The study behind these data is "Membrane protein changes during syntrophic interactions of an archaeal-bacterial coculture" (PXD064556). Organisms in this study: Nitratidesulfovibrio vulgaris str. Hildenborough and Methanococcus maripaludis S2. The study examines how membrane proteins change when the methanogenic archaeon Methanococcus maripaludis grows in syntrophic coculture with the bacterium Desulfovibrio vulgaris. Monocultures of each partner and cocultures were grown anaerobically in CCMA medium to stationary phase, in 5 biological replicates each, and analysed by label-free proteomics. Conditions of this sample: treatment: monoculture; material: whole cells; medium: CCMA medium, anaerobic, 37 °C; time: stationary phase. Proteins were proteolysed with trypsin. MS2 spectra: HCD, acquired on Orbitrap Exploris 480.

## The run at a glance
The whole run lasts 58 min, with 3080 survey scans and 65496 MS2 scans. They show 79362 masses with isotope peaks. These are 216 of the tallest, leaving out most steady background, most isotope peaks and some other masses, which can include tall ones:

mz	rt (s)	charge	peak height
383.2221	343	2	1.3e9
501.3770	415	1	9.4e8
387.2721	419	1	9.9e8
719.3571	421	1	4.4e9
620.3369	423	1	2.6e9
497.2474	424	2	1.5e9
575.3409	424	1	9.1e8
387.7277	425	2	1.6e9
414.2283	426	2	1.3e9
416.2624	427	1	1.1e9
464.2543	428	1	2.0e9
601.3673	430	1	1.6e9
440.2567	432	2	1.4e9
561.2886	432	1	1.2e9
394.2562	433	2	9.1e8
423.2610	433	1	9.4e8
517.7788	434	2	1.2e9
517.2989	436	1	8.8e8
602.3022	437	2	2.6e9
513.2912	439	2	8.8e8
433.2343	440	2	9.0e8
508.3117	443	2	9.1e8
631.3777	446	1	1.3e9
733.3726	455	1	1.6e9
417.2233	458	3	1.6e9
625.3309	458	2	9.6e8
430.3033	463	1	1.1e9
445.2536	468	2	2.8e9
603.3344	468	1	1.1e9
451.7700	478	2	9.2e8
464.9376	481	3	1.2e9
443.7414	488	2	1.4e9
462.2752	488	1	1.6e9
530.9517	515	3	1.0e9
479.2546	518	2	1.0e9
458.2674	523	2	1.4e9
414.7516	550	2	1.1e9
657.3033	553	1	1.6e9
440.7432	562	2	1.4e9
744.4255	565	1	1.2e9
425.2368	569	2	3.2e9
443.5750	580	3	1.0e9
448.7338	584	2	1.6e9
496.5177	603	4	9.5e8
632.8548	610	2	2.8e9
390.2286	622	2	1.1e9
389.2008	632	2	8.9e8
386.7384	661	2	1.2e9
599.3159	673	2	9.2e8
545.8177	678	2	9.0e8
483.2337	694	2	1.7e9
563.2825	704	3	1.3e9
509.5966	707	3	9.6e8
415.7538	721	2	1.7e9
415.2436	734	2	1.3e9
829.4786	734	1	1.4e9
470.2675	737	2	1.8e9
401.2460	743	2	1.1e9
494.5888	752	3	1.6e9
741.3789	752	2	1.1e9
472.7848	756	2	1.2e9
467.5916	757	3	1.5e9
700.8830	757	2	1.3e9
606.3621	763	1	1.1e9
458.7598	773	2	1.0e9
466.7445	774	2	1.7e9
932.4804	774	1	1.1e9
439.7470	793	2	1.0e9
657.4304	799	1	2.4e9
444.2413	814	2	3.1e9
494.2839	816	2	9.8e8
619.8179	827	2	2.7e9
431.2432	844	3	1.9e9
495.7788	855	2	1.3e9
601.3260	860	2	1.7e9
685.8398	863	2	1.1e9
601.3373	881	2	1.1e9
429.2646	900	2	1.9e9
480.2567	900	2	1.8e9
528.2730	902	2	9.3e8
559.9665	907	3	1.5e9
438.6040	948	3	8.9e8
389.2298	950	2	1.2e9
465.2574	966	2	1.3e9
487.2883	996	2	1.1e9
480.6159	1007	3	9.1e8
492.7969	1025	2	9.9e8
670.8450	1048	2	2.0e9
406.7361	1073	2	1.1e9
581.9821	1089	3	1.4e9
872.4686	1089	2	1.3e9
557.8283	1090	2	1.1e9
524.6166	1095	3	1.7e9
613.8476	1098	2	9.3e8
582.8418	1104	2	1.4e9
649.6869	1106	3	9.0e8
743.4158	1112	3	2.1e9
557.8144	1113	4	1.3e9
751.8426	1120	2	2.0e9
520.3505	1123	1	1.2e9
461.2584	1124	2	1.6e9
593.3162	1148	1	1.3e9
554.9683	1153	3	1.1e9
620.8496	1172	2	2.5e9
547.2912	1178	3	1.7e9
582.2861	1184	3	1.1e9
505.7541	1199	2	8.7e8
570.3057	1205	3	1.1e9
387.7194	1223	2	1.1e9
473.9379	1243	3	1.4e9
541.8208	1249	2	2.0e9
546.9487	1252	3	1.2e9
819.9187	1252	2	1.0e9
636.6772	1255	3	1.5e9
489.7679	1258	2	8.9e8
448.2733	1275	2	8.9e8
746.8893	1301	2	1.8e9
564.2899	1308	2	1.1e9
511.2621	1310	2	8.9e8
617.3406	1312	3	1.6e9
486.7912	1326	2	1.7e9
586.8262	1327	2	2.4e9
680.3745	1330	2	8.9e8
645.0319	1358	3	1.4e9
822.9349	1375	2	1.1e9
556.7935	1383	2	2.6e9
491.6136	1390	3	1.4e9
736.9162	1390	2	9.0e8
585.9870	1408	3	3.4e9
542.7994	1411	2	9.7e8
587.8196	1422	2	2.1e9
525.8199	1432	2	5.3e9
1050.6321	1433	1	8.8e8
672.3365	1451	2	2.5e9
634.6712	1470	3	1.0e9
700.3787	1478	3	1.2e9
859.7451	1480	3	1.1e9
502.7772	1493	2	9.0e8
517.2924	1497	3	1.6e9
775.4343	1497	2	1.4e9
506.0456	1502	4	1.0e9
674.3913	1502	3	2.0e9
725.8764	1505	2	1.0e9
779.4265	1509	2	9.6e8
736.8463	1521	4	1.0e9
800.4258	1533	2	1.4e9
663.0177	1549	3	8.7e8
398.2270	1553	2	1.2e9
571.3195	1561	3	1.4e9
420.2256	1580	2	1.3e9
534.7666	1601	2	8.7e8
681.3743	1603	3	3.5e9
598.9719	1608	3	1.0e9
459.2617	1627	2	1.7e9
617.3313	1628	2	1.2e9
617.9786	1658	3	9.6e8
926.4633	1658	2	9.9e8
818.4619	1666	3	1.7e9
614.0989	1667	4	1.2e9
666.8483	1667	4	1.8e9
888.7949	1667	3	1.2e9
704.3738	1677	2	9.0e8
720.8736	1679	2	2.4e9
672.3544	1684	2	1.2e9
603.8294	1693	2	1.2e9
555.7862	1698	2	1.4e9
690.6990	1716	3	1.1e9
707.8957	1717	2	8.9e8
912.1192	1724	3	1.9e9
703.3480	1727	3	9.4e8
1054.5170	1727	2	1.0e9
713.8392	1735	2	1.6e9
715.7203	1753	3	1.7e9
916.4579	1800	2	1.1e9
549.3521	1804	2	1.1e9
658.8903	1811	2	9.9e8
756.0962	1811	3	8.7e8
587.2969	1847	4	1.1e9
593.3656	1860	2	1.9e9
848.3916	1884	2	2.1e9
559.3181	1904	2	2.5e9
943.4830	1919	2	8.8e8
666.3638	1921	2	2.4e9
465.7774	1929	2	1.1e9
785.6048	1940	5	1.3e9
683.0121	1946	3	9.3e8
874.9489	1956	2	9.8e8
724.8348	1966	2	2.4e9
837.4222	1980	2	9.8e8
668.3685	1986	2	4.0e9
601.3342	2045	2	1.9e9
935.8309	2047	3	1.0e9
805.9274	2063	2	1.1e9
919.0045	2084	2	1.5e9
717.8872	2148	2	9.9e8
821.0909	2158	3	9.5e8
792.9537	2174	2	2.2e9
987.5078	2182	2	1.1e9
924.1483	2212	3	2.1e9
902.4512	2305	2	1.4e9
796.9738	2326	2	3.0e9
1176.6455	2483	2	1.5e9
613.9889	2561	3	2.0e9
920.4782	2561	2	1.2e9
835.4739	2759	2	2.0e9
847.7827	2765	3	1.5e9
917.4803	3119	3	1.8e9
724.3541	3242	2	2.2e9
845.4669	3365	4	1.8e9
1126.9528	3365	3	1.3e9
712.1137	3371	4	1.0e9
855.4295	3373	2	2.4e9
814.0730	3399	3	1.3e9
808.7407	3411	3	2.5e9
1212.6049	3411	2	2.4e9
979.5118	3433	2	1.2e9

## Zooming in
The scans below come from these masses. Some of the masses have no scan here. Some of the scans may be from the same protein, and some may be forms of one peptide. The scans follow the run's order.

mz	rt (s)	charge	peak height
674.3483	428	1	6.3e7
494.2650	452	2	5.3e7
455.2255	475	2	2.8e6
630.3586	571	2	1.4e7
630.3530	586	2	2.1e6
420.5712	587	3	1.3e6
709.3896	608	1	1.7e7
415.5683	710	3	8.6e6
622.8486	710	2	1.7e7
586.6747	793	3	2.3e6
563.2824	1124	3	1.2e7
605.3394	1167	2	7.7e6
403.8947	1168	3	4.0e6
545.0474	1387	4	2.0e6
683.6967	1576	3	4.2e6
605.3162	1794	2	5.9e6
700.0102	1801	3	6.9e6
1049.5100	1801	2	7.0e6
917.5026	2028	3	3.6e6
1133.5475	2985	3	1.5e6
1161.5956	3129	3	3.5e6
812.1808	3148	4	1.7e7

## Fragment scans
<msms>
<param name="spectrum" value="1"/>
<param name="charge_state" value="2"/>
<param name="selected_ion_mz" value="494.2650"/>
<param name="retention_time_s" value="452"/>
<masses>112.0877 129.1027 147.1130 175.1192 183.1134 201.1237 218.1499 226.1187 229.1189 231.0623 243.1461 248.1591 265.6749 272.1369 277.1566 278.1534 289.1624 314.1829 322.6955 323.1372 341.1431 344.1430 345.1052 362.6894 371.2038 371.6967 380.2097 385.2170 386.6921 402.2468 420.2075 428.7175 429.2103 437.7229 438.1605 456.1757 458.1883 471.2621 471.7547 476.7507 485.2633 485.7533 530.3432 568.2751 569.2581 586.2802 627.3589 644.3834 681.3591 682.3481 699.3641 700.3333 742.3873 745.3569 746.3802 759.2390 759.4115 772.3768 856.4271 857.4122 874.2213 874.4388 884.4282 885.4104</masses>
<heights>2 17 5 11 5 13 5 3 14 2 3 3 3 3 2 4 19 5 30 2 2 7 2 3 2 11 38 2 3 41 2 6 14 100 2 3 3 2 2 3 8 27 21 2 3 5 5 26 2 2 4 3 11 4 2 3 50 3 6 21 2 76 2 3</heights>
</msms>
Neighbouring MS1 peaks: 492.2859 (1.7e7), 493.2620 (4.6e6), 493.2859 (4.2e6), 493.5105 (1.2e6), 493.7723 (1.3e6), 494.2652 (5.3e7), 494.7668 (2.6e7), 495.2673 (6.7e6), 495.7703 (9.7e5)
Fragment ions: {"175.1192": "y_1", "289.1624": "y_2", "402.2468": "y_3", "530.3432": "y_4", "265.6749": "y_4 2+", "644.3834": "y_5", "322.6955": "y_5 2+", "759.4115": "y_6", "380.2097": "y_6 2+", "874.4388": "y_7", "437.7229": "y_7 2+", "229.1189": "b_2", "344.1430": "b_3", "458.1883": "b_4", "586.2802": "b_5", "699.3641": "b_6", "272.1369": "y_2-NH3", "385.2170": "y_3-NH3", "627.3589": "y_5-NH3", "314.1829": "y_5-NH3 2+", "742.3873": "y_6-NH3", "371.2038": "y_6-H2O 2+", "371.6967": "y_6-NH3 2+", "856.4271": "y_7-H2O", "857.4122": "y_7-NH3", "428.7175": "y_7-H2O 2+", "429.2103": "y_7-NH3 2+", "568.2751": "b_5-H2O", "569.2581": "b_5-NH3", "681.3591": "b_6-H2O", "682.3481": "b_6-NH3", "201.1237": "a_2", "485.2633": "p-H2O 2+", "485.7533": "p-NH3 2+", "231.0623": "int. DD", "243.1461": "int. NK", "345.1052": "int. DDN", "112.0877": "immonium R-NH3"}
Candidate peptides:
1. IDDNKINR (99%)

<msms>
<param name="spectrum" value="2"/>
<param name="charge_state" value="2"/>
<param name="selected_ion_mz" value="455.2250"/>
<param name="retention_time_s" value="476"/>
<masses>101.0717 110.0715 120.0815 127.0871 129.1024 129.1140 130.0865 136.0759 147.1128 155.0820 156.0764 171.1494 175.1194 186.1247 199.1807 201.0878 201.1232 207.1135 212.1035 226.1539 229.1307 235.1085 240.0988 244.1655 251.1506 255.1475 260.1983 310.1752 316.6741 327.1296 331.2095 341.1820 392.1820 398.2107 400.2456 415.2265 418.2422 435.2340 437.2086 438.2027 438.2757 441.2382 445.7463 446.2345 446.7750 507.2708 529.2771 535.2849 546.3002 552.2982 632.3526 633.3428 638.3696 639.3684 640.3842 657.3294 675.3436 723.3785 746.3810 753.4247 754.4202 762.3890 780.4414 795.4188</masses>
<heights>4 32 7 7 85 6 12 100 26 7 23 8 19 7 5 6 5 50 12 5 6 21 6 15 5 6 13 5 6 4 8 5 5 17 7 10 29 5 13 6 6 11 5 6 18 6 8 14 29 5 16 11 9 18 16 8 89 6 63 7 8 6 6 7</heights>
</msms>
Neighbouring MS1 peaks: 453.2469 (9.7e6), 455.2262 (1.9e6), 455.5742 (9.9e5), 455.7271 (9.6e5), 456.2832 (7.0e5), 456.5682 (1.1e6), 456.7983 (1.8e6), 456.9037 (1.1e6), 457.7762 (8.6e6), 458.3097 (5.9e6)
Fragment ions: {"175.1194": "y_1", "331.2095": "y_3", "418.2422": "y_4", "546.3002": "y_5", "675.3436": "y_6", "746.3810": "y_7", "235.1085": "b_2", "529.2771": "y_5-NH3", "657.3294": "y_6-H2O", "207.1135": "a_2", "201.0878": "int. AE", "101.0717": "immonium Q", "129.1140": "immonium R", "136.0759": "immonium Y"}
Candidate peptides:
1. YAEQSGVR (99%)

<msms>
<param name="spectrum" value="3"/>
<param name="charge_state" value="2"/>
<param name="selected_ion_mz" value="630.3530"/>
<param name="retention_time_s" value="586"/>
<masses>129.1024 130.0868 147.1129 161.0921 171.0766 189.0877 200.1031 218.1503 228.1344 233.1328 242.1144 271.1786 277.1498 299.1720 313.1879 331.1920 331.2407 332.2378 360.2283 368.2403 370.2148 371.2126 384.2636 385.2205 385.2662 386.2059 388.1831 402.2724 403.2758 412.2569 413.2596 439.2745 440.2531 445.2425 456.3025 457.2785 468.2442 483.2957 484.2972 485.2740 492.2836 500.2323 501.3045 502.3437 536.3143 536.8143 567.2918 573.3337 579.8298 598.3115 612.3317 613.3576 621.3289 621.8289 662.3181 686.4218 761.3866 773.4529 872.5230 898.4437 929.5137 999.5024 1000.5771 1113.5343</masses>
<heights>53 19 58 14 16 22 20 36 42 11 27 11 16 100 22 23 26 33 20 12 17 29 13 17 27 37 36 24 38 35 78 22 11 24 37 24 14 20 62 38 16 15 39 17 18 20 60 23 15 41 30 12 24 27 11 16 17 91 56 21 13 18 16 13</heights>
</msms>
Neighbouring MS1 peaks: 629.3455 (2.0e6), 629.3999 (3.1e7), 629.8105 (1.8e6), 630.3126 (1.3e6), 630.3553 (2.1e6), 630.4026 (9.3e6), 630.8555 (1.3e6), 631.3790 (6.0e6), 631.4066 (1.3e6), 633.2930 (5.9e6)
Fragment ions: {"147.1129": "y_1", "445.2425": "y_4", "573.3337": "y_5", "686.4218": "y_6", "773.4529": "y_7", "872.5230": "y_8", "1000.5771": "y_9", "536.3143": "y_10 2+", "579.8298": "y_11 2+", "189.0877": "b_2", "388.1831": "b_4", "929.5137": "b_9", "129.1024": "y_1-H2O", "130.0868": "y_1-NH3", "313.1879": "y_3-H2O", "492.2836": "y_9-NH3 2+", "171.0766": "b_2-H2O", "242.1144": "b_3-H2O", "161.0921": "a_2", "299.1720": "int. AQV", "386.2059": "int. SAQV", "536.8143": "y_10 2+ M+1"}
Candidate peptides:
1. TSAQVSLKNPSK (99%)

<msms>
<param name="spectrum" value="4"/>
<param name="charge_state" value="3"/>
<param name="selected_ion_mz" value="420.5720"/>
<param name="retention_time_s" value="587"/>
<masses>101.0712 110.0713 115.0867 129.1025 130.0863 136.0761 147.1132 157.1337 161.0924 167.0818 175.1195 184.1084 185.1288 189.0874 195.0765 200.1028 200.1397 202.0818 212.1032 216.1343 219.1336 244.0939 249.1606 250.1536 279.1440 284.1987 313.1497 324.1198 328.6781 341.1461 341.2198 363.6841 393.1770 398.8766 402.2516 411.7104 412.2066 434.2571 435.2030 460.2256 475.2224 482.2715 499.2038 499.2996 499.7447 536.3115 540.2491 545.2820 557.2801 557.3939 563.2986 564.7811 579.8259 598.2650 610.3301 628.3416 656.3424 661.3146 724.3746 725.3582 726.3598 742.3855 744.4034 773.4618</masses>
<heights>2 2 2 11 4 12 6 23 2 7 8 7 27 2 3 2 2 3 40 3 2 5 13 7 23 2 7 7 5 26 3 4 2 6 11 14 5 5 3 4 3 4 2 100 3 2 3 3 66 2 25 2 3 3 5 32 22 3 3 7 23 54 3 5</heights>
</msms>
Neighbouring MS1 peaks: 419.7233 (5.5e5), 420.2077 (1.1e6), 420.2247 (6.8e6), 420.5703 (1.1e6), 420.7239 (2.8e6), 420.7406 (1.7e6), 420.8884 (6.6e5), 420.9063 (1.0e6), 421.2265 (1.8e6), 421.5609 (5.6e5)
Same neutral mass as scan 3, at another charge and at about the same time. Recurring here: that scan's b_2, y_1, y_7, y_10 2+ and y_11 2+.
Fragment ions: {"147.1132": "y_1", "773.4618": "y_7", "536.3115": "y_10 2+", "579.8259": "y_11 2+", "189.0874": "b_2", "129.1025": "y_1-H2O", "130.0863": "y_1-NH3", "216.1343": "y_2-H2O", "161.0924": "a_2", "101.0712": "immonium Q"}
Candidate peptides:
1. TSAQVSLKNPSK (90%)

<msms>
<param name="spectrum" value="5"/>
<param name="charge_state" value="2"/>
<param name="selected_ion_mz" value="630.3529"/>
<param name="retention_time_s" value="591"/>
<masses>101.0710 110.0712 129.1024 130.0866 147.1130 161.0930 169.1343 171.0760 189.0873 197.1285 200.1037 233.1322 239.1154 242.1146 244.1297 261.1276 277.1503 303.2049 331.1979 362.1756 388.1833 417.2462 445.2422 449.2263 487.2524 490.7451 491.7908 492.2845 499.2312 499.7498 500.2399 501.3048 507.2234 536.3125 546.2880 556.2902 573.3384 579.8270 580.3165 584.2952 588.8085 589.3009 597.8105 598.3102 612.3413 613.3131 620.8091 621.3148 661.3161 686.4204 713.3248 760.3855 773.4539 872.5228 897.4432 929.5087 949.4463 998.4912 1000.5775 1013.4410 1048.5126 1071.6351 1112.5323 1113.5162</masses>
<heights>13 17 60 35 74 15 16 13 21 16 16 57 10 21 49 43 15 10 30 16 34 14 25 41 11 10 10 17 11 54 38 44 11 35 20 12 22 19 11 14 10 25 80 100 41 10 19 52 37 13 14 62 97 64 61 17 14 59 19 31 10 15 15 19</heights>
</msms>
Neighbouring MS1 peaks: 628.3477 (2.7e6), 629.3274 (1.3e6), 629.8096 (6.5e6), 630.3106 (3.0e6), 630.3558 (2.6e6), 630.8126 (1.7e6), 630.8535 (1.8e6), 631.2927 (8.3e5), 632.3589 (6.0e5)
Same precursor as scan 3 and at about the same time. The peaks in common include scan 3's y_4, y_5, y_6, y_7, y_8, y_9, y_10 2+ and y_11 2+.
Fragment ions: {"147.1130": "y_1", "331.1979": "y_3", "445.2422": "y_4", "573.3384": "y_5", "686.4204": "y_6", "773.4539": "y_7", "872.5228": "y_8", "1000.5775": "y_9", "536.3125": "y_10 2+", "579.8270": "y_11 2+", "189.0873": "b_2", "388.1833": "b_4", "487.2524": "b_5", "929.5087": "b_9", "129.1024": "y_1-H2O", "130.0866": "y_1-NH3", "491.7908": "y_9-H2O 2+", "492.2845": "y_9-NH3 2+", "171.0760": "b_2-H2O", "242.1146": "b_3-H2O", "161.0930": "a_2", "101.0710": "immonium Q"}
Candidate peptides:
1. TSAQVSLKNPSK (99%)
Probable co-eluting peptide: M[Oxidation]LTHVDENGVK (2+, m/z 629.81): b_2 261.1276, y_3 303.2049, b_3 362.1756, y_4 417.2462, b_4 499.2312, y_5 546.2880, y_6 661.3161, b_6 713.3248, y_7 760.3855, y_8 897.4432, y_9 998.4912, b_9 1013.4410

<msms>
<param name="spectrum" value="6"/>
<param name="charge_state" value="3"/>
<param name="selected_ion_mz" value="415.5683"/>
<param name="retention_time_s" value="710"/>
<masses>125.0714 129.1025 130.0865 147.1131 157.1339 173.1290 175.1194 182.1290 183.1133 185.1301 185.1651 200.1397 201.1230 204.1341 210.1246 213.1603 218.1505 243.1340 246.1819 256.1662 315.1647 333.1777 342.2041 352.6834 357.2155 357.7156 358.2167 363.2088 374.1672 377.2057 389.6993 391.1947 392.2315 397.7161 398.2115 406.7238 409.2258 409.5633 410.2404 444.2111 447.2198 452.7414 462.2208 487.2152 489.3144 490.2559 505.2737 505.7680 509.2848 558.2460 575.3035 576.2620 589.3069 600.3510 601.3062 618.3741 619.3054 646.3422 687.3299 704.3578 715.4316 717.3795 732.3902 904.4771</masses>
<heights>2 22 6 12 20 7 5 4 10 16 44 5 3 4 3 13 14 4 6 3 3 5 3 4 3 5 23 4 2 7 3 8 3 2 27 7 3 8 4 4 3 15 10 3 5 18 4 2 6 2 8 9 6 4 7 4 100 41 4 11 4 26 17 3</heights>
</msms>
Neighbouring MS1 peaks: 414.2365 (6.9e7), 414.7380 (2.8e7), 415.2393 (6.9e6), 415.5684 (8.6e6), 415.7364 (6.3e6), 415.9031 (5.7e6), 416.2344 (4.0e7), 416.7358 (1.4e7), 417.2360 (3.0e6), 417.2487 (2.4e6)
Fragment ions: {"147.1131": "y_1", "218.1505": "y_2", "333.1777": "y_3", "447.2198": "y_4", "576.2620": "y_5", "704.3578": "y_6", "352.6834": "y_6 2+", "409.2258": "y_7 2+", "904.4771": "y_8", "452.7414": "y_8 2+", "509.2848": "y_9 2+", "129.1025": "y_1-H2O", "130.0865": "y_1-NH3", "201.1230": "y_2-NH3", "315.1647": "y_3-H2O", "687.3299": "y_6-NH3", "210.1246": "b_2-H2O", "410.2404": "b_4-H2O", "505.2737": "b_9-H2O 2+", "505.7680": "b_9-NH3 2+", "200.1397": "a_2", "409.5633": "p-H2O 3+"}
Candidate peptides:
1. QVISIKENDAK (99%)

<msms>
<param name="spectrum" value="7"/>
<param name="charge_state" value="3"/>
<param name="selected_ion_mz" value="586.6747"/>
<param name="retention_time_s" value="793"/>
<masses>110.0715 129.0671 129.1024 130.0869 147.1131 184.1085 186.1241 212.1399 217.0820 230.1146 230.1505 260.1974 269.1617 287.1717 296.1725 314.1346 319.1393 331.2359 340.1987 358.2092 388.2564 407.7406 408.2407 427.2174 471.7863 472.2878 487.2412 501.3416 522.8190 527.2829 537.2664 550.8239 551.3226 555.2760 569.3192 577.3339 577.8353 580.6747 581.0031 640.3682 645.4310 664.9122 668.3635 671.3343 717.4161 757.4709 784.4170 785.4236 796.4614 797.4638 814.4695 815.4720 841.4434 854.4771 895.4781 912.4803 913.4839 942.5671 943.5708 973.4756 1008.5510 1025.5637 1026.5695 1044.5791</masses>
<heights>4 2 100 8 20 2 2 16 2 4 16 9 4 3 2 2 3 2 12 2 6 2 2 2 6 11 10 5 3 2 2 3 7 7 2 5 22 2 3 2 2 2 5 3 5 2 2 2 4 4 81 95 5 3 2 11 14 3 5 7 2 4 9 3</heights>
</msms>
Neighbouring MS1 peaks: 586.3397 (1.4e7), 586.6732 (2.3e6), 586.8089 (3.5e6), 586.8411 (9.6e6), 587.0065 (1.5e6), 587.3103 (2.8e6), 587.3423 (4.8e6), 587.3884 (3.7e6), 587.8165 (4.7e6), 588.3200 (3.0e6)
Fragment ions: {"147.1131": "y_1", "230.1505": "b_2", "815.4720": "b_8", "408.2407": "b_8 2+", "943.5708": "b_9", "472.2878": "b_9 2+", "577.8353": "b_11 2+", "129.1024": "y_1-H2O", "130.0869": "y_1-NH3", "212.1399": "b_2-H2O", "797.4638": "b_8-H2O", "569.3192": "b_11-NH3 2+", "580.6747": "p-H2O 3+", "581.0031": "p-NH3 3+"}
Candidate peptides:
1. KTSAQVSLKNPSK[Acetyl]TVK (35%)
2. KTSAQVSLKNPSKTVK[Acetyl] (5%)
Probable co-eluting peptide: AGTKPSELGALK (2+, m/z 586.34): b_2 129.0671, b_3 230.1146, y_2 260.1974, y_3 331.2359, y_5 501.3416, y_9 942.5671

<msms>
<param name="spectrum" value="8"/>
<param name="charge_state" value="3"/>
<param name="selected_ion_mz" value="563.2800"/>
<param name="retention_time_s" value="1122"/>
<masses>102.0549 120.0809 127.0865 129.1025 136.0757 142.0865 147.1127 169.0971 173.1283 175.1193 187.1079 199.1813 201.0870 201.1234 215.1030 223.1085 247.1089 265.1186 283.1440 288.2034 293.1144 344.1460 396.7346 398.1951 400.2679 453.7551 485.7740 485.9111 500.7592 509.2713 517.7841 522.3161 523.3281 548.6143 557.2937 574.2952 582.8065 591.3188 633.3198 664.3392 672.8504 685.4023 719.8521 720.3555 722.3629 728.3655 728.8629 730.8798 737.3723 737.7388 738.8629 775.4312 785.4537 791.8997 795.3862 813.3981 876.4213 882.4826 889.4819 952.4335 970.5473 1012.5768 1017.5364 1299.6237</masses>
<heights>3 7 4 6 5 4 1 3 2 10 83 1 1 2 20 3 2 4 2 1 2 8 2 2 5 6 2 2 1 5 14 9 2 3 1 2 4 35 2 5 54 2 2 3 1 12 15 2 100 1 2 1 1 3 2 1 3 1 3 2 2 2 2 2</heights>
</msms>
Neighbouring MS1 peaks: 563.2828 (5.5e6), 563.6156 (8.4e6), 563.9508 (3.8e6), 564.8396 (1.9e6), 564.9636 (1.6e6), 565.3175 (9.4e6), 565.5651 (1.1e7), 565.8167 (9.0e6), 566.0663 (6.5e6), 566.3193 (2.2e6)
Fragment ions: {"175.1193": "y_1", "288.2034": "y_2", "522.3161": "y_4", "396.7346": "y_6 2+", "453.7551": "y_7 2+", "517.7841": "y_8 2+", "591.3188": "y_9 2+", "672.8504": "y_10 2+", "737.3723": "y_11 2+", "215.1030": "b_2", "344.1460": "b_3", "775.4312": "y_6-NH3", "889.4819": "y_7-NH3", "1017.5364": "y_8-NH3", "509.2713": "y_8-NH3 2+", "582.8065": "y_9-NH3 2+", "664.3392": "y_10-NH3 2+", "728.3655": "y_11-H2O 2+", "728.8629": "y_11-NH3 2+", "187.1079": "a_2", "265.1186": "int. EY-CO", "293.1144": "int. EY", "102.0549": "immonium E", "120.0809": "immonium F", "136.0757": "immonium Y"}
Candidate peptides:
1. DVEYFQNNRPHLR (90%)

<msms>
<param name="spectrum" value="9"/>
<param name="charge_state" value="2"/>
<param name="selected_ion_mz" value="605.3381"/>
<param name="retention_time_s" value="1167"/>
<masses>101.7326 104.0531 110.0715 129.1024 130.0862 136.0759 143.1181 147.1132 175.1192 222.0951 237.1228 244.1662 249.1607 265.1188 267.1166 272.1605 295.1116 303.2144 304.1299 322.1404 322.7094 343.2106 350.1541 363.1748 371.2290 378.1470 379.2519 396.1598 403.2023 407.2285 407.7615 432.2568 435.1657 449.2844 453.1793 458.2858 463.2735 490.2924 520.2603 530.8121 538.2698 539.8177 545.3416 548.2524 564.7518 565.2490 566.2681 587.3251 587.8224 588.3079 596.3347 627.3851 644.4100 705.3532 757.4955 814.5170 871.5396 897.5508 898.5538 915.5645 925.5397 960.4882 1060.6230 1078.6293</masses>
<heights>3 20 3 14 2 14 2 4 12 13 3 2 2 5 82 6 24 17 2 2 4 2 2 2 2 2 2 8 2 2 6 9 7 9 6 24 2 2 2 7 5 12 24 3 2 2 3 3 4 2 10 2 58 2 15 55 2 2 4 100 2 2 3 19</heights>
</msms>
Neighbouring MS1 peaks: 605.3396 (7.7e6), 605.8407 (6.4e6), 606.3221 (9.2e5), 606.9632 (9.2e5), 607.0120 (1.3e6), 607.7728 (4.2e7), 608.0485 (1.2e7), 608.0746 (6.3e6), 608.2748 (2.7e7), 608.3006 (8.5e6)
Fragment ions: {"175.1192": "y_1", "303.2144": "y_2", "432.2568": "y_3", "545.3416": "y_4", "644.4100": "y_5", "322.7094": "y_5 2+", "757.4955": "y_6", "379.2519": "y_6 2+", "814.5170": "y_7", "407.7615": "y_7 2+", "915.5645": "y_8", "458.2858": "y_8 2+", "1078.6293": "y_9", "539.8177": "y_9 2+", "295.1116": "b_2", "396.1598": "b_3", "453.1793": "b_4", "566.2681": "b_5", "627.3851": "y_5-NH3", "897.5508": "y_8-H2O", "449.2844": "y_8-H2O 2+", "1060.6230": "y_9-H2O", "530.8121": "y_9-H2O 2+", "378.1470": "b_3-H2O", "548.2524": "b_5-H2O", "267.1166": "a_2", "538.2698": "a_5", "596.3347": "p-H2O 2+", "237.1228": "int. YT-CO", "265.1188": "int. YT", "272.1605": "int. TGI", "304.1299": "int. YTG-H2O", "322.1404": "int. YTG", "371.2290": "int. IEK", "104.0531": "immonium M", "136.0759": "immonium Y"}
Candidate peptides:
1. MYTGIVIEKR (99%)

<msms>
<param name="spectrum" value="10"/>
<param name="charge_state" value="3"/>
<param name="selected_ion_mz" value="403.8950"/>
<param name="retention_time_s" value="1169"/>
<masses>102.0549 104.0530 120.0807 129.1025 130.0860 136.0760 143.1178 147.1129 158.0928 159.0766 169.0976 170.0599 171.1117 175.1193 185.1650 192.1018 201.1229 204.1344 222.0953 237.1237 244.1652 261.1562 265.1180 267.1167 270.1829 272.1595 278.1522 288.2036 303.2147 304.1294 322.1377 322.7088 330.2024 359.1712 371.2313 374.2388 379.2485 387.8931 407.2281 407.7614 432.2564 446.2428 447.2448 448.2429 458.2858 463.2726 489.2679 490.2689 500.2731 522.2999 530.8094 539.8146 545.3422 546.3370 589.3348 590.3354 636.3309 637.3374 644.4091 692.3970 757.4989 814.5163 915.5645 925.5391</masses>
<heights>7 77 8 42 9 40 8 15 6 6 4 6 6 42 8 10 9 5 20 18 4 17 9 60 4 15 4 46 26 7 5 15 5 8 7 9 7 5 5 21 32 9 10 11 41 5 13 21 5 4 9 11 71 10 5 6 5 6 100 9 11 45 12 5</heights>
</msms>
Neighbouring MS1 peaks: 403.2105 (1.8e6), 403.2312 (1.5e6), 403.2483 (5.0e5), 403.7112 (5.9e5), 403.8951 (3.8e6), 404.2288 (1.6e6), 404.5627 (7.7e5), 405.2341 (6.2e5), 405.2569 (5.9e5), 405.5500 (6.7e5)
The same neutral mass as scan 9, at another charge and at about the same time. Shared peaks include that scan's y_5 2+, y_6, y_6 2+, y_7, y_7 2+, y_8, y_8 2+ and y_9 2+.
Fragment ions: {"175.1193": "y_1", "303.2147": "y_2", "432.2564": "y_3", "545.3422": "y_4", "644.4091": "y_5", "322.7088": "y_5 2+", "757.4989": "y_6", "379.2485": "y_6 2+", "814.5163": "y_7", "407.7614": "y_7 2+", "915.5645": "y_8", "458.2858": "y_8 2+", "539.8146": "y_9 2+", "158.0928": "y_1-NH3", "530.8094": "y_9-H2O 2+", "267.1167": "a_2", "143.1178": "int. GI-CO", "159.0766": "int. TG", "171.1117": "int. GI", "237.1237": "int. YT-CO", "265.1180": "int. YT", "270.1829": "int. GIV", "272.1595": "int. TGI", "304.1294": "int. YTG-H2O", "322.1377": "int. YTG", "371.2313": "int. IEK", "102.0549": "immonium E", "104.0530": "immonium M", "136.0760": "immonium Y"}
Candidate peptides:
1. MYTGIVIEKR (99%)

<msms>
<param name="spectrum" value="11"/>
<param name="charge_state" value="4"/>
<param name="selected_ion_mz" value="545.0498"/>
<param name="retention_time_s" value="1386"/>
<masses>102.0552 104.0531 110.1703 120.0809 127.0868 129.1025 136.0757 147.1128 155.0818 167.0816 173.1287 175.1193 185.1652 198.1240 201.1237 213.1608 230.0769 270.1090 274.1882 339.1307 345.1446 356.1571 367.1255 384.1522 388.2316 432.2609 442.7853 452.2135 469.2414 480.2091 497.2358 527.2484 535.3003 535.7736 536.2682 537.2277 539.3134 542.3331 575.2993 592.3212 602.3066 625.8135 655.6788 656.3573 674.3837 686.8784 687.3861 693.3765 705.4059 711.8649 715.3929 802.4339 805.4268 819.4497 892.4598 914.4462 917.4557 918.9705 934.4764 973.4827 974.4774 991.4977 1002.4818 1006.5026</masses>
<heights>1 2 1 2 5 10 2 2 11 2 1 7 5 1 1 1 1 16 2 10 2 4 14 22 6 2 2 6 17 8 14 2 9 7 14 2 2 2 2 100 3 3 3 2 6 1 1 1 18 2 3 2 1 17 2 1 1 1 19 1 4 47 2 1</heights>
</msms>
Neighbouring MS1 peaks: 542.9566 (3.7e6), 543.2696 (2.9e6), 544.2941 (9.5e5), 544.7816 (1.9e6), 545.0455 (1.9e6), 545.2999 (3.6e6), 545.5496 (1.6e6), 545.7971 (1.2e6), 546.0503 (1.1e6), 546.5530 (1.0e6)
Fragment ions: {"147.1128": "y_1", "432.2609": "y_3", "674.3837": "y_5", "805.4268": "y_6", "892.4598": "y_7", "1006.5026": "y_8", "625.8135": "y_10 2+", "918.9705": "y_15 2+", "655.6788": "y_16 3+", "693.3765": "y_17 3+", "213.1608": "b_2", "686.8784": "b_12 2+", "129.1025": "y_1-H2O", "185.1652": "a_2", "102.0552": "immonium E", "104.0531": "immonium M", "120.0809": "immonium F", "687.3861": "b_12 2+ M+1"}
Candidate peptides:
1. VLKLEKESPFNSMEIERK (90%)

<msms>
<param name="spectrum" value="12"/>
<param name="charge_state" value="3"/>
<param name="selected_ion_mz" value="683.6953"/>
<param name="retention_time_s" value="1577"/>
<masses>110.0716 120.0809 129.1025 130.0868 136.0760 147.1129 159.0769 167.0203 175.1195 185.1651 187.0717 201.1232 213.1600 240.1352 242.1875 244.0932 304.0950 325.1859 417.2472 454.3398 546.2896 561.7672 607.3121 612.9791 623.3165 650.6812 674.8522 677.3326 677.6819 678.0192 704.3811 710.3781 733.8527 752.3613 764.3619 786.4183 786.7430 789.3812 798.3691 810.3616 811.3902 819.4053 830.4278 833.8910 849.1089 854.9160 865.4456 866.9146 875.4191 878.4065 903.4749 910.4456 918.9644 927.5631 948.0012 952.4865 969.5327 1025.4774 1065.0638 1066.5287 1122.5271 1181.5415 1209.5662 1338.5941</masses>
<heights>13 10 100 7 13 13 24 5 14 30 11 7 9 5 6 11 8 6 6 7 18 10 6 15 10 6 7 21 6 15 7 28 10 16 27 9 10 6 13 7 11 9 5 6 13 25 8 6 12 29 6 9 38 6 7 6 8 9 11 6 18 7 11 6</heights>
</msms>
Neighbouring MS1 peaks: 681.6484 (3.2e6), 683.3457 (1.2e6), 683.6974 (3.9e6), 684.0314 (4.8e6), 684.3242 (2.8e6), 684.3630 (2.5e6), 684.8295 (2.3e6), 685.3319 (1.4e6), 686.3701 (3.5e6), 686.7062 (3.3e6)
Relative to scan 11, this peptide measures about 128.11 Da lighter. The peaks in common include that scan's b_2. Shifted by that mass, divided by the ion's charge: that scan's y_5 to 546.2896 (y_4 here), y_6 to 677.3326 (y_5 here), y_7 to 764.3619 (y_6 here), y_8 to 878.4065 (y_7 here), y_10 2+ to 561.7672 (y_9 2+ here).
Fragment ions: {"175.1195": "y_1", "417.2472": "y_3", "546.2896": "y_4", "677.3326": "y_5", "764.3619": "y_6", "878.4065": "y_7", "1025.4774": "y_8", "1122.5271": "y_9", "561.7672": "y_9 2+", "1209.5662": "y_10", "1338.5941": "y_11", "733.8527": "y_12 2+", "798.3691": "y_13 2+", "854.9160": "y_14 2+", "918.9644": "y_15 2+", "612.9791": "y_15 3+", "213.1600": "b_2", "454.3398": "b_4", "910.4456": "y_15-NH3 2+", "185.1651": "a_2", "678.0192": "p-NH3 3+", "242.1875": "int. LK", "120.0809": "immonium F"}
Candidate peptides:
1. VLKLEKESPFNSMEIER (99%)
Probable co-eluting peptide: VSDNSLEATFER (2+, m/z 684.33): y_5 623.3165, y_6 752.3613, y_7 865.4456, y_10 1181.5415

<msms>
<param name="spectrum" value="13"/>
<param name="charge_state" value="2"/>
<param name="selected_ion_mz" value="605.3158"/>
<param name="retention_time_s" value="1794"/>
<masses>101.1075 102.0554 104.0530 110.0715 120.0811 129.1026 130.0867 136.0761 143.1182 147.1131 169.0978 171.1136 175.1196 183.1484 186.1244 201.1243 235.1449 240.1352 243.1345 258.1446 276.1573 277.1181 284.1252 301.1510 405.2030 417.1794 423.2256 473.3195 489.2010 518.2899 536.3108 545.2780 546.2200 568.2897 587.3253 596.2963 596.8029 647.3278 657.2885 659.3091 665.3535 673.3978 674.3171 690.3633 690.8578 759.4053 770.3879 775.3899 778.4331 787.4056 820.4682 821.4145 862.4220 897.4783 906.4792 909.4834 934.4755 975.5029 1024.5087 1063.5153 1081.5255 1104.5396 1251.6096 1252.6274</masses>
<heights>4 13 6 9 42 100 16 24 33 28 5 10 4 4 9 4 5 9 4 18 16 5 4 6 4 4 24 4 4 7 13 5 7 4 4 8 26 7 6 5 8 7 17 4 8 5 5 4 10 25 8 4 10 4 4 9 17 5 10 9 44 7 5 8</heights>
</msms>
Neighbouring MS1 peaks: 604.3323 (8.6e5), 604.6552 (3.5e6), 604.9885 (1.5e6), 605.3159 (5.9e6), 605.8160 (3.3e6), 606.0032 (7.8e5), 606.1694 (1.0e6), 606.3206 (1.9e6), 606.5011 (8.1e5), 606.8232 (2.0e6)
Fragment ions: {"147.1131": "y_1", "276.1573": "y_2", "423.2256": "y_3", "536.3108": "y_4", "665.3535": "y_5", "778.4331": "y_6", "909.4834": "y_7", "1024.5087": "y_8", "1081.5255": "y_9", "186.1244": "b_2", "301.1510": "b_3", "545.2780": "b_5", "674.3171": "b_6", "787.4056": "b_7", "934.4755": "b_8", "1063.5153": "b_9", "129.1026": "y_1-H2O", "130.0867": "y_1-NH3", "258.1446": "y_2-H2O", "169.0978": "b_2-NH3", "284.1252": "b_3-NH3", "657.2885": "b_6-NH3", "770.3879": "b_7-NH3", "101.1075": "a_1", "759.4053": "a_7", "906.4792": "a_8", "596.8029": "p-NH3 2+", "243.1345": "int. LE", "277.1181": "int. FE", "417.1794": "int. GDML", "489.2010": "int. DMLE", "102.0554": "immonium E", "104.0530": "immonium M", "120.0811": "immonium F"}
Candidate peptides:
1. KGDMLEIFEK (99%)
Probable co-eluting peptide: AVYVKFEISQELEEK (3+, m/z 604.65): b_2 171.1136, y_3 405.2030, y_5 647.3278, y_6 775.3899, y_7 862.4220, y_8 975.5029, y_9 1104.5396, y_10 1251.6096

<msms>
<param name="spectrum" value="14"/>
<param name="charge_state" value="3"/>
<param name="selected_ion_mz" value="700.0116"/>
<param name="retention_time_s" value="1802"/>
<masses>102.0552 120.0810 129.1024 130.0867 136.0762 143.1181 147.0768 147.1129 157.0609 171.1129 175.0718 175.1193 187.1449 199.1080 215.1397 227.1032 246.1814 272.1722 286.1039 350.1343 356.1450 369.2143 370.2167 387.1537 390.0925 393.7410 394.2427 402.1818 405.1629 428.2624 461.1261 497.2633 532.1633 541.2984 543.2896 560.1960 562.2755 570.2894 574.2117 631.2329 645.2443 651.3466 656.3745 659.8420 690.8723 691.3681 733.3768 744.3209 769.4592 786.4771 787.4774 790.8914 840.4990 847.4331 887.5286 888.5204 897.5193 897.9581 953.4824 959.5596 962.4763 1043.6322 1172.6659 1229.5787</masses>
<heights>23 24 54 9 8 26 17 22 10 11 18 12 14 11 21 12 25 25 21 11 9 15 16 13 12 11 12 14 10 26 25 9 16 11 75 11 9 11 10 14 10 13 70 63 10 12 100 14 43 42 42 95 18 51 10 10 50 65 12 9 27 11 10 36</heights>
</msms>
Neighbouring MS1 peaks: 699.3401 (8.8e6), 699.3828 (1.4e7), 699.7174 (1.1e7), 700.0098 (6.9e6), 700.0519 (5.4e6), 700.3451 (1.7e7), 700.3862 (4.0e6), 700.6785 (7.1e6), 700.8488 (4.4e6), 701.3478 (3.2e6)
Fragment ions: {"175.1193": "y_1", "497.2633": "y_8 2+", "659.8420": "y_11 2+", "733.3768": "y_12 2+", "790.8914": "y_13 2+", "847.4331": "y_14 2+", "897.9581": "y_15 2+", "962.4763": "y_16 2+", "175.0718": "b_2", "405.1629": "b_4", "953.4824": "y_16-H2O 2+", "157.0609": "b_2-H2O", "286.1039": "b_3-H2O", "387.1537": "b_4-H2O", "147.0768": "a_2", "102.0552": "immonium E", "120.0810": "immonium F"}
Candidate peptides:
1. SSETLDFPVERDETFAVR (90%)

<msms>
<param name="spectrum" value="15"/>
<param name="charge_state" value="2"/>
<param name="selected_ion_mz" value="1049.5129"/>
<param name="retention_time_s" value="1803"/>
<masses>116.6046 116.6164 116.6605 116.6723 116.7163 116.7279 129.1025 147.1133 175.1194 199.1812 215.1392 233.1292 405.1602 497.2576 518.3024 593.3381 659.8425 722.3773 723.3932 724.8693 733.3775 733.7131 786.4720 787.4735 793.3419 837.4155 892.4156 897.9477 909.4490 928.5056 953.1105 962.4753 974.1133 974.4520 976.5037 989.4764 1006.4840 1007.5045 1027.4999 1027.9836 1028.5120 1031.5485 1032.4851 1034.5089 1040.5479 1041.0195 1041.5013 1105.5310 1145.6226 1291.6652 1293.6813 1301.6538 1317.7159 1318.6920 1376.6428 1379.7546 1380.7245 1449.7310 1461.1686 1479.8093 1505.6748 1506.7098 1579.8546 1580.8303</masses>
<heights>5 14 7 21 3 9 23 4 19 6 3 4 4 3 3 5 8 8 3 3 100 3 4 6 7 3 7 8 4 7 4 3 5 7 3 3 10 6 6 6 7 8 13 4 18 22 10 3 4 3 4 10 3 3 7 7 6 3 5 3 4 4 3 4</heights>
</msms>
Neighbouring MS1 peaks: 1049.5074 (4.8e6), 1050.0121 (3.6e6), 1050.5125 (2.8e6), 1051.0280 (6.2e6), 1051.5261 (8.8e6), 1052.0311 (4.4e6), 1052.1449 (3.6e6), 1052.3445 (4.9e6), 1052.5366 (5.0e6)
The same neutral mass as scan 14, in a different charge state and at about the same time. The peaks in common include that scan's b_4, y_1, y_11 2+, y_12 2+, y_15 2+ and y_16 2+.
Fragment ions: {"175.1194": "y_1", "593.3381": "y_5", "722.3773": "y_6", "837.4155": "y_7", "1318.6920": "y_11", "659.8425": "y_11 2+", "733.3775": "y_12 2+", "897.9477": "y_15 2+", "962.4753": "y_16 2+", "405.1602": "b_4", "1376.6428": "b_12", "1505.6748": "b_13", "976.5037": "y_8-NH3", "1105.5310": "y_9-NH3", "1301.6538": "y_11-NH3", "724.8693": "y_12-NH3 2+"}
Candidate peptides:
1. SSETLDFPVERDETFAVR (99%)

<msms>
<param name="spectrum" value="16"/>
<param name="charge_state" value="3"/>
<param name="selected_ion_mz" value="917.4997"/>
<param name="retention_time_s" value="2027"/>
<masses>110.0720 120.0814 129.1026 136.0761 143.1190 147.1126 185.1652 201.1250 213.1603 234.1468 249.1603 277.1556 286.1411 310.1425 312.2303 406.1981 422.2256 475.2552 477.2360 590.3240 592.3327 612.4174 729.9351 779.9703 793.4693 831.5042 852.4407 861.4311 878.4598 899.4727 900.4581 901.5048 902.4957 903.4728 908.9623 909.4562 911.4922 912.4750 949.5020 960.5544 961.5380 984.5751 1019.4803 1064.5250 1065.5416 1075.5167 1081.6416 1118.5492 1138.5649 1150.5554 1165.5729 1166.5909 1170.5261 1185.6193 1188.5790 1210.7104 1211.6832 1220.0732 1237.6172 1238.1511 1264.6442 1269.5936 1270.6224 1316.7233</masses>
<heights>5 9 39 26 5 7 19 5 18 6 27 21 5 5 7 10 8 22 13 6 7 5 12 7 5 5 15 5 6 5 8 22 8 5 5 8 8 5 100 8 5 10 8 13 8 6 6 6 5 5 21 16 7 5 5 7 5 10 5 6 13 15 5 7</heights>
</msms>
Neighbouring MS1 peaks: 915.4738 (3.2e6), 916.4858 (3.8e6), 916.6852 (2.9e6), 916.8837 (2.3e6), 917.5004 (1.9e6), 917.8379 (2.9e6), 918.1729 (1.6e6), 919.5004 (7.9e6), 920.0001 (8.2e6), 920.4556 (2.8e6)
Fragment ions: {"147.1126": "y_1", "234.1468": "y_2", "422.2256": "y_4", "592.3327": "y_6", "852.4407": "y_8", "949.5020": "y_9", "475.2552": "y_9 2+", "1064.5250": "y_10", "1165.5729": "y_11", "1264.6442": "y_12", "277.1556": "b_2", "406.1981": "b_3", "477.2360": "b_4", "590.3240": "b_5", "831.5042": "b_7", "960.5544": "b_8", "1316.7233": "b_11", "793.4693": "b_14 2+", "901.5048": "b_16 2+", "129.1026": "y_1-H2O", "249.1603": "a_2", "911.4922": "p-H2O 3+", "185.1652": "int. IV-CO", "201.1250": "int. VT", "213.1603": "int. IV", "286.1411": "int. IDG", "310.1425": "int. DPP", "136.0761": "immonium Y"}
Candidate peptides:
1. YLEALKIEKIDGIVTDPPYGISTSK (99%)

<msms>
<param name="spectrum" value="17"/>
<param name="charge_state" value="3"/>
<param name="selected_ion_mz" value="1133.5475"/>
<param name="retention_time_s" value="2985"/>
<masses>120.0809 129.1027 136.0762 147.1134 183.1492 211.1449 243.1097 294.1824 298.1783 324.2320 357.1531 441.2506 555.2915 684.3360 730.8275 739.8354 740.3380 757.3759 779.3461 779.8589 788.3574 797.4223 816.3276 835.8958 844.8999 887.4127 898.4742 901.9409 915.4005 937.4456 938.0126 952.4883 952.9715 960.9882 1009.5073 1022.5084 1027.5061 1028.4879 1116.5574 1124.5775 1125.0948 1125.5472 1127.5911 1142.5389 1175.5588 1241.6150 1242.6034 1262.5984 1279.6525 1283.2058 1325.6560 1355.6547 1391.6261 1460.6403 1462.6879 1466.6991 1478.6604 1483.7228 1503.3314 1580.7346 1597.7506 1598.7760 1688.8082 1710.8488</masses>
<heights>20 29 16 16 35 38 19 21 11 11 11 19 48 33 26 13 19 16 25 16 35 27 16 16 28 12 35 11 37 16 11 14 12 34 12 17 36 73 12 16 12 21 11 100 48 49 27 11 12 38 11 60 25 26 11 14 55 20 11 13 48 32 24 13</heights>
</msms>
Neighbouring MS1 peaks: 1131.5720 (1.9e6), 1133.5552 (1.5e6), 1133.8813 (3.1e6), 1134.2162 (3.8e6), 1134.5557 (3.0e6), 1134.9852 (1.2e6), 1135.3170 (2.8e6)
Fragment ions: {"147.1134": "y_1", "294.1824": "y_2", "441.2506": "y_3", "555.2915": "y_4", "684.3360": "y_5", "797.4223": "y_6", "898.4742": "y_7", "1027.5061": "y_8", "1142.5389": "y_9", "1241.6150": "y_10", "1355.6547": "y_11", "1483.7228": "y_12", "1597.7506": "y_13", "1710.8488": "y_14", "960.9882": "y_16 2+", "1242.6034": "y_21 2+", "816.3276": "b_8", "915.4005": "b_9", "1028.4879": "b_10", "1175.5588": "b_11", "1262.5984": "b_12", "1391.6261": "b_13", "1478.6604": "b_14", "739.8354": "b_14 2+", "788.3574": "b_15 2+", "1688.8082": "b_16", "844.8999": "b_16 2+", "1022.5084": "b_19 2+", "129.1027": "y_1-H2O", "1009.5073": "y_8-H2O", "1466.6991": "y_12-NH3", "1580.7346": "y_13-NH3", "952.4883": "y_16-NH3 2+", "1460.6403": "b_14-H2O", "730.8275": "b_14-H2O 2+", "779.3461": "b_15-H2O 2+", "779.8589": "b_15-NH3 2+", "835.8958": "b_16-H2O 2+", "183.1492": "int. PI-CO", "211.1449": "int. PI", "243.1097": "int. NQ", "298.1783": "int. SPI", "324.2320": "int. PII", "357.1531": "int. NQN", "120.0809": "immonium F", "136.0762": "immonium Y", "740.3380": "b_14 2+ M+1"}
Candidate peptides:
1. GGYTNEGHVIFSESPIINQNVDETLENFFK (99%)

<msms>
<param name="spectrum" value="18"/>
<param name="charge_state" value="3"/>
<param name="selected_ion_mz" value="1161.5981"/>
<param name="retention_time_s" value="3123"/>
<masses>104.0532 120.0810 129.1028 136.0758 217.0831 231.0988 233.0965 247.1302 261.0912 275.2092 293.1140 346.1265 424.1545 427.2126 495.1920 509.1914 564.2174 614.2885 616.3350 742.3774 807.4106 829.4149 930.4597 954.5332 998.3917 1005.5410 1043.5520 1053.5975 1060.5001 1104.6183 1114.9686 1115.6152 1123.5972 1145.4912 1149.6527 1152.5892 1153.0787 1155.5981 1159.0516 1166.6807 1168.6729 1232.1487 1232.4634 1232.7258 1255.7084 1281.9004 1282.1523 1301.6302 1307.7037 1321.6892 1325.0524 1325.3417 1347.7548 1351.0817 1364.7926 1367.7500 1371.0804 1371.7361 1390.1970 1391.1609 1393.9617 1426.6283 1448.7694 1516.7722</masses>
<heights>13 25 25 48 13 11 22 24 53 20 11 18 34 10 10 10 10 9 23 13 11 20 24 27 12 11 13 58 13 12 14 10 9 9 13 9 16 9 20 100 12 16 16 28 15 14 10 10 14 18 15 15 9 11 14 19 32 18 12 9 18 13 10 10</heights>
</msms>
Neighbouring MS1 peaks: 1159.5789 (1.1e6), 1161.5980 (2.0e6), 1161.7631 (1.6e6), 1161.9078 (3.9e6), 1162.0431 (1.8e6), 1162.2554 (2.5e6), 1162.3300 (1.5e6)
Fragment ions: {"247.1302": "y_2", "614.2885": "y_5", "742.3774": "y_6", "829.4149": "y_7", "930.4597": "y_8", "1043.5520": "y_9", "1301.6302": "y_11", "1159.0516": "y_20 2+", "954.5332": "b_8", "1053.5975": "b_9", "1166.6807": "b_10", "1364.7926": "b_12", "1516.7722": "b_26 2+", "1149.6527": "b_10-NH3", "1347.7548": "b_12-NH3", "1155.5981": "p-H2O 3+", "104.0532": "immonium M", "120.0810": "immonium F", "136.0758": "immonium Y"}
Candidate peptides:
1. KIIENENLVIPTPMTMDELEELTSKYGFLD (90%)

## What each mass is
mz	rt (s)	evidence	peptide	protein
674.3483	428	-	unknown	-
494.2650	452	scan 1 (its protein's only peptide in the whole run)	IDDNKINR	Xanthine/uracil permease family (Q6LZE8) (rests on one peptide)
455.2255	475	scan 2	YAEQSGVR	nifH
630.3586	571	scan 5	TSAQVSLKNPSK	tRNA (guanine(10)-N(2))-dimethyltransferase (Q6M0W9)
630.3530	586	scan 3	TSAQVSLKNPSK	tRNA (guanine(10)-N(2))-dimethyltransferase (Q6M0W9)
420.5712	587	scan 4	TSAQVSLKNPSK	tRNA (guanine(10)-N(2))-dimethyltransferase (Q6M0W9)
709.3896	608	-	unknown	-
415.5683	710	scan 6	QVISIKENDAK	tRNA (guanine(10)-N(2))-dimethyltransferase (Q6M0W9)
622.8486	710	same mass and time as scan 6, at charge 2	QVISIKENDAK	tRNA (guanine(10)-N(2))-dimethyltransferase (Q6M0W9)
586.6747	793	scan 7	KTSAQVSLKNPSK[Acetyl]TVK (only a guess)	tRNA (guanine(10)-N(2))-dimethyltransferase (Q6M0W9), if the peptide is right
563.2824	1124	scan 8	DVEYFQNNRPHLR	tRNA (guanine(10)-N(2))-dimethyltransferase (Q6M0W9)
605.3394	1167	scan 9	MYTGIVIEKR	tRNA (guanine(10)-N(2))-dimethyltransferase (Q6M0W9)
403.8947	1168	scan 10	MYTGIVIEKR	tRNA (guanine(10)-N(2))-dimethyltransferase (Q6M0W9)
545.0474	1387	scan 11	VLKLEKESPFNSMEIERK	tRNA (guanine(10)-N(2))-dimethyltransferase (Q6M0W9)
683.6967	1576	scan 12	VLKLEKESPFNSMEIER	tRNA (guanine(10)-N(2))-dimethyltransferase (Q6M0W9)
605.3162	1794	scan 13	KGDMLEIFEK	tRNA (guanine(10)-N(2))-dimethyltransferase (Q6M0W9)
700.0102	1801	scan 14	SSETLDFPVERDETFAVR	tRNA (guanine(10)-N(2))-dimethyltransferase (Q6M0W9)
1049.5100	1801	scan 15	SSETLDFPVERDETFAVR	tRNA (guanine(10)-N(2))-dimethyltransferase (Q6M0W9)
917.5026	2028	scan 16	YLEALKIEKIDGIVTDPPYGISTSK	tRNA (guanine(10)-N(2))-dimethyltransferase (Q6M0W9)
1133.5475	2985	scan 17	GGYTNEGHVIFSESPIINQNVDETLENFFK	tRNA (guanine(10)-N(2))-dimethyltransferase (Q6M0W9)
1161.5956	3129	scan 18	KIIENENLVIPTPMTMDELEELTSKYGFLD	nifH
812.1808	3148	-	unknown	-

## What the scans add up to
- Scans 2 and 18: 2 peptides of Nitrogenase iron protein (nifH, P0CW57). These scans cover residues 171-178 and 246-275 of its 275 residues.
- Scans 3, 4, 5, 6, 8, 9, 10, 11, 12, 13, 14, 15, 16 and 17: 10 peptides of tRNA (guanine(10)-N(2))-dimethyltransferase (MMP0149, Q6M0W9). These scans cover residues 62-127, 136-147, 158-180, 254-264 and 269-303 of its 350 residues. Scan 7 may belong here too.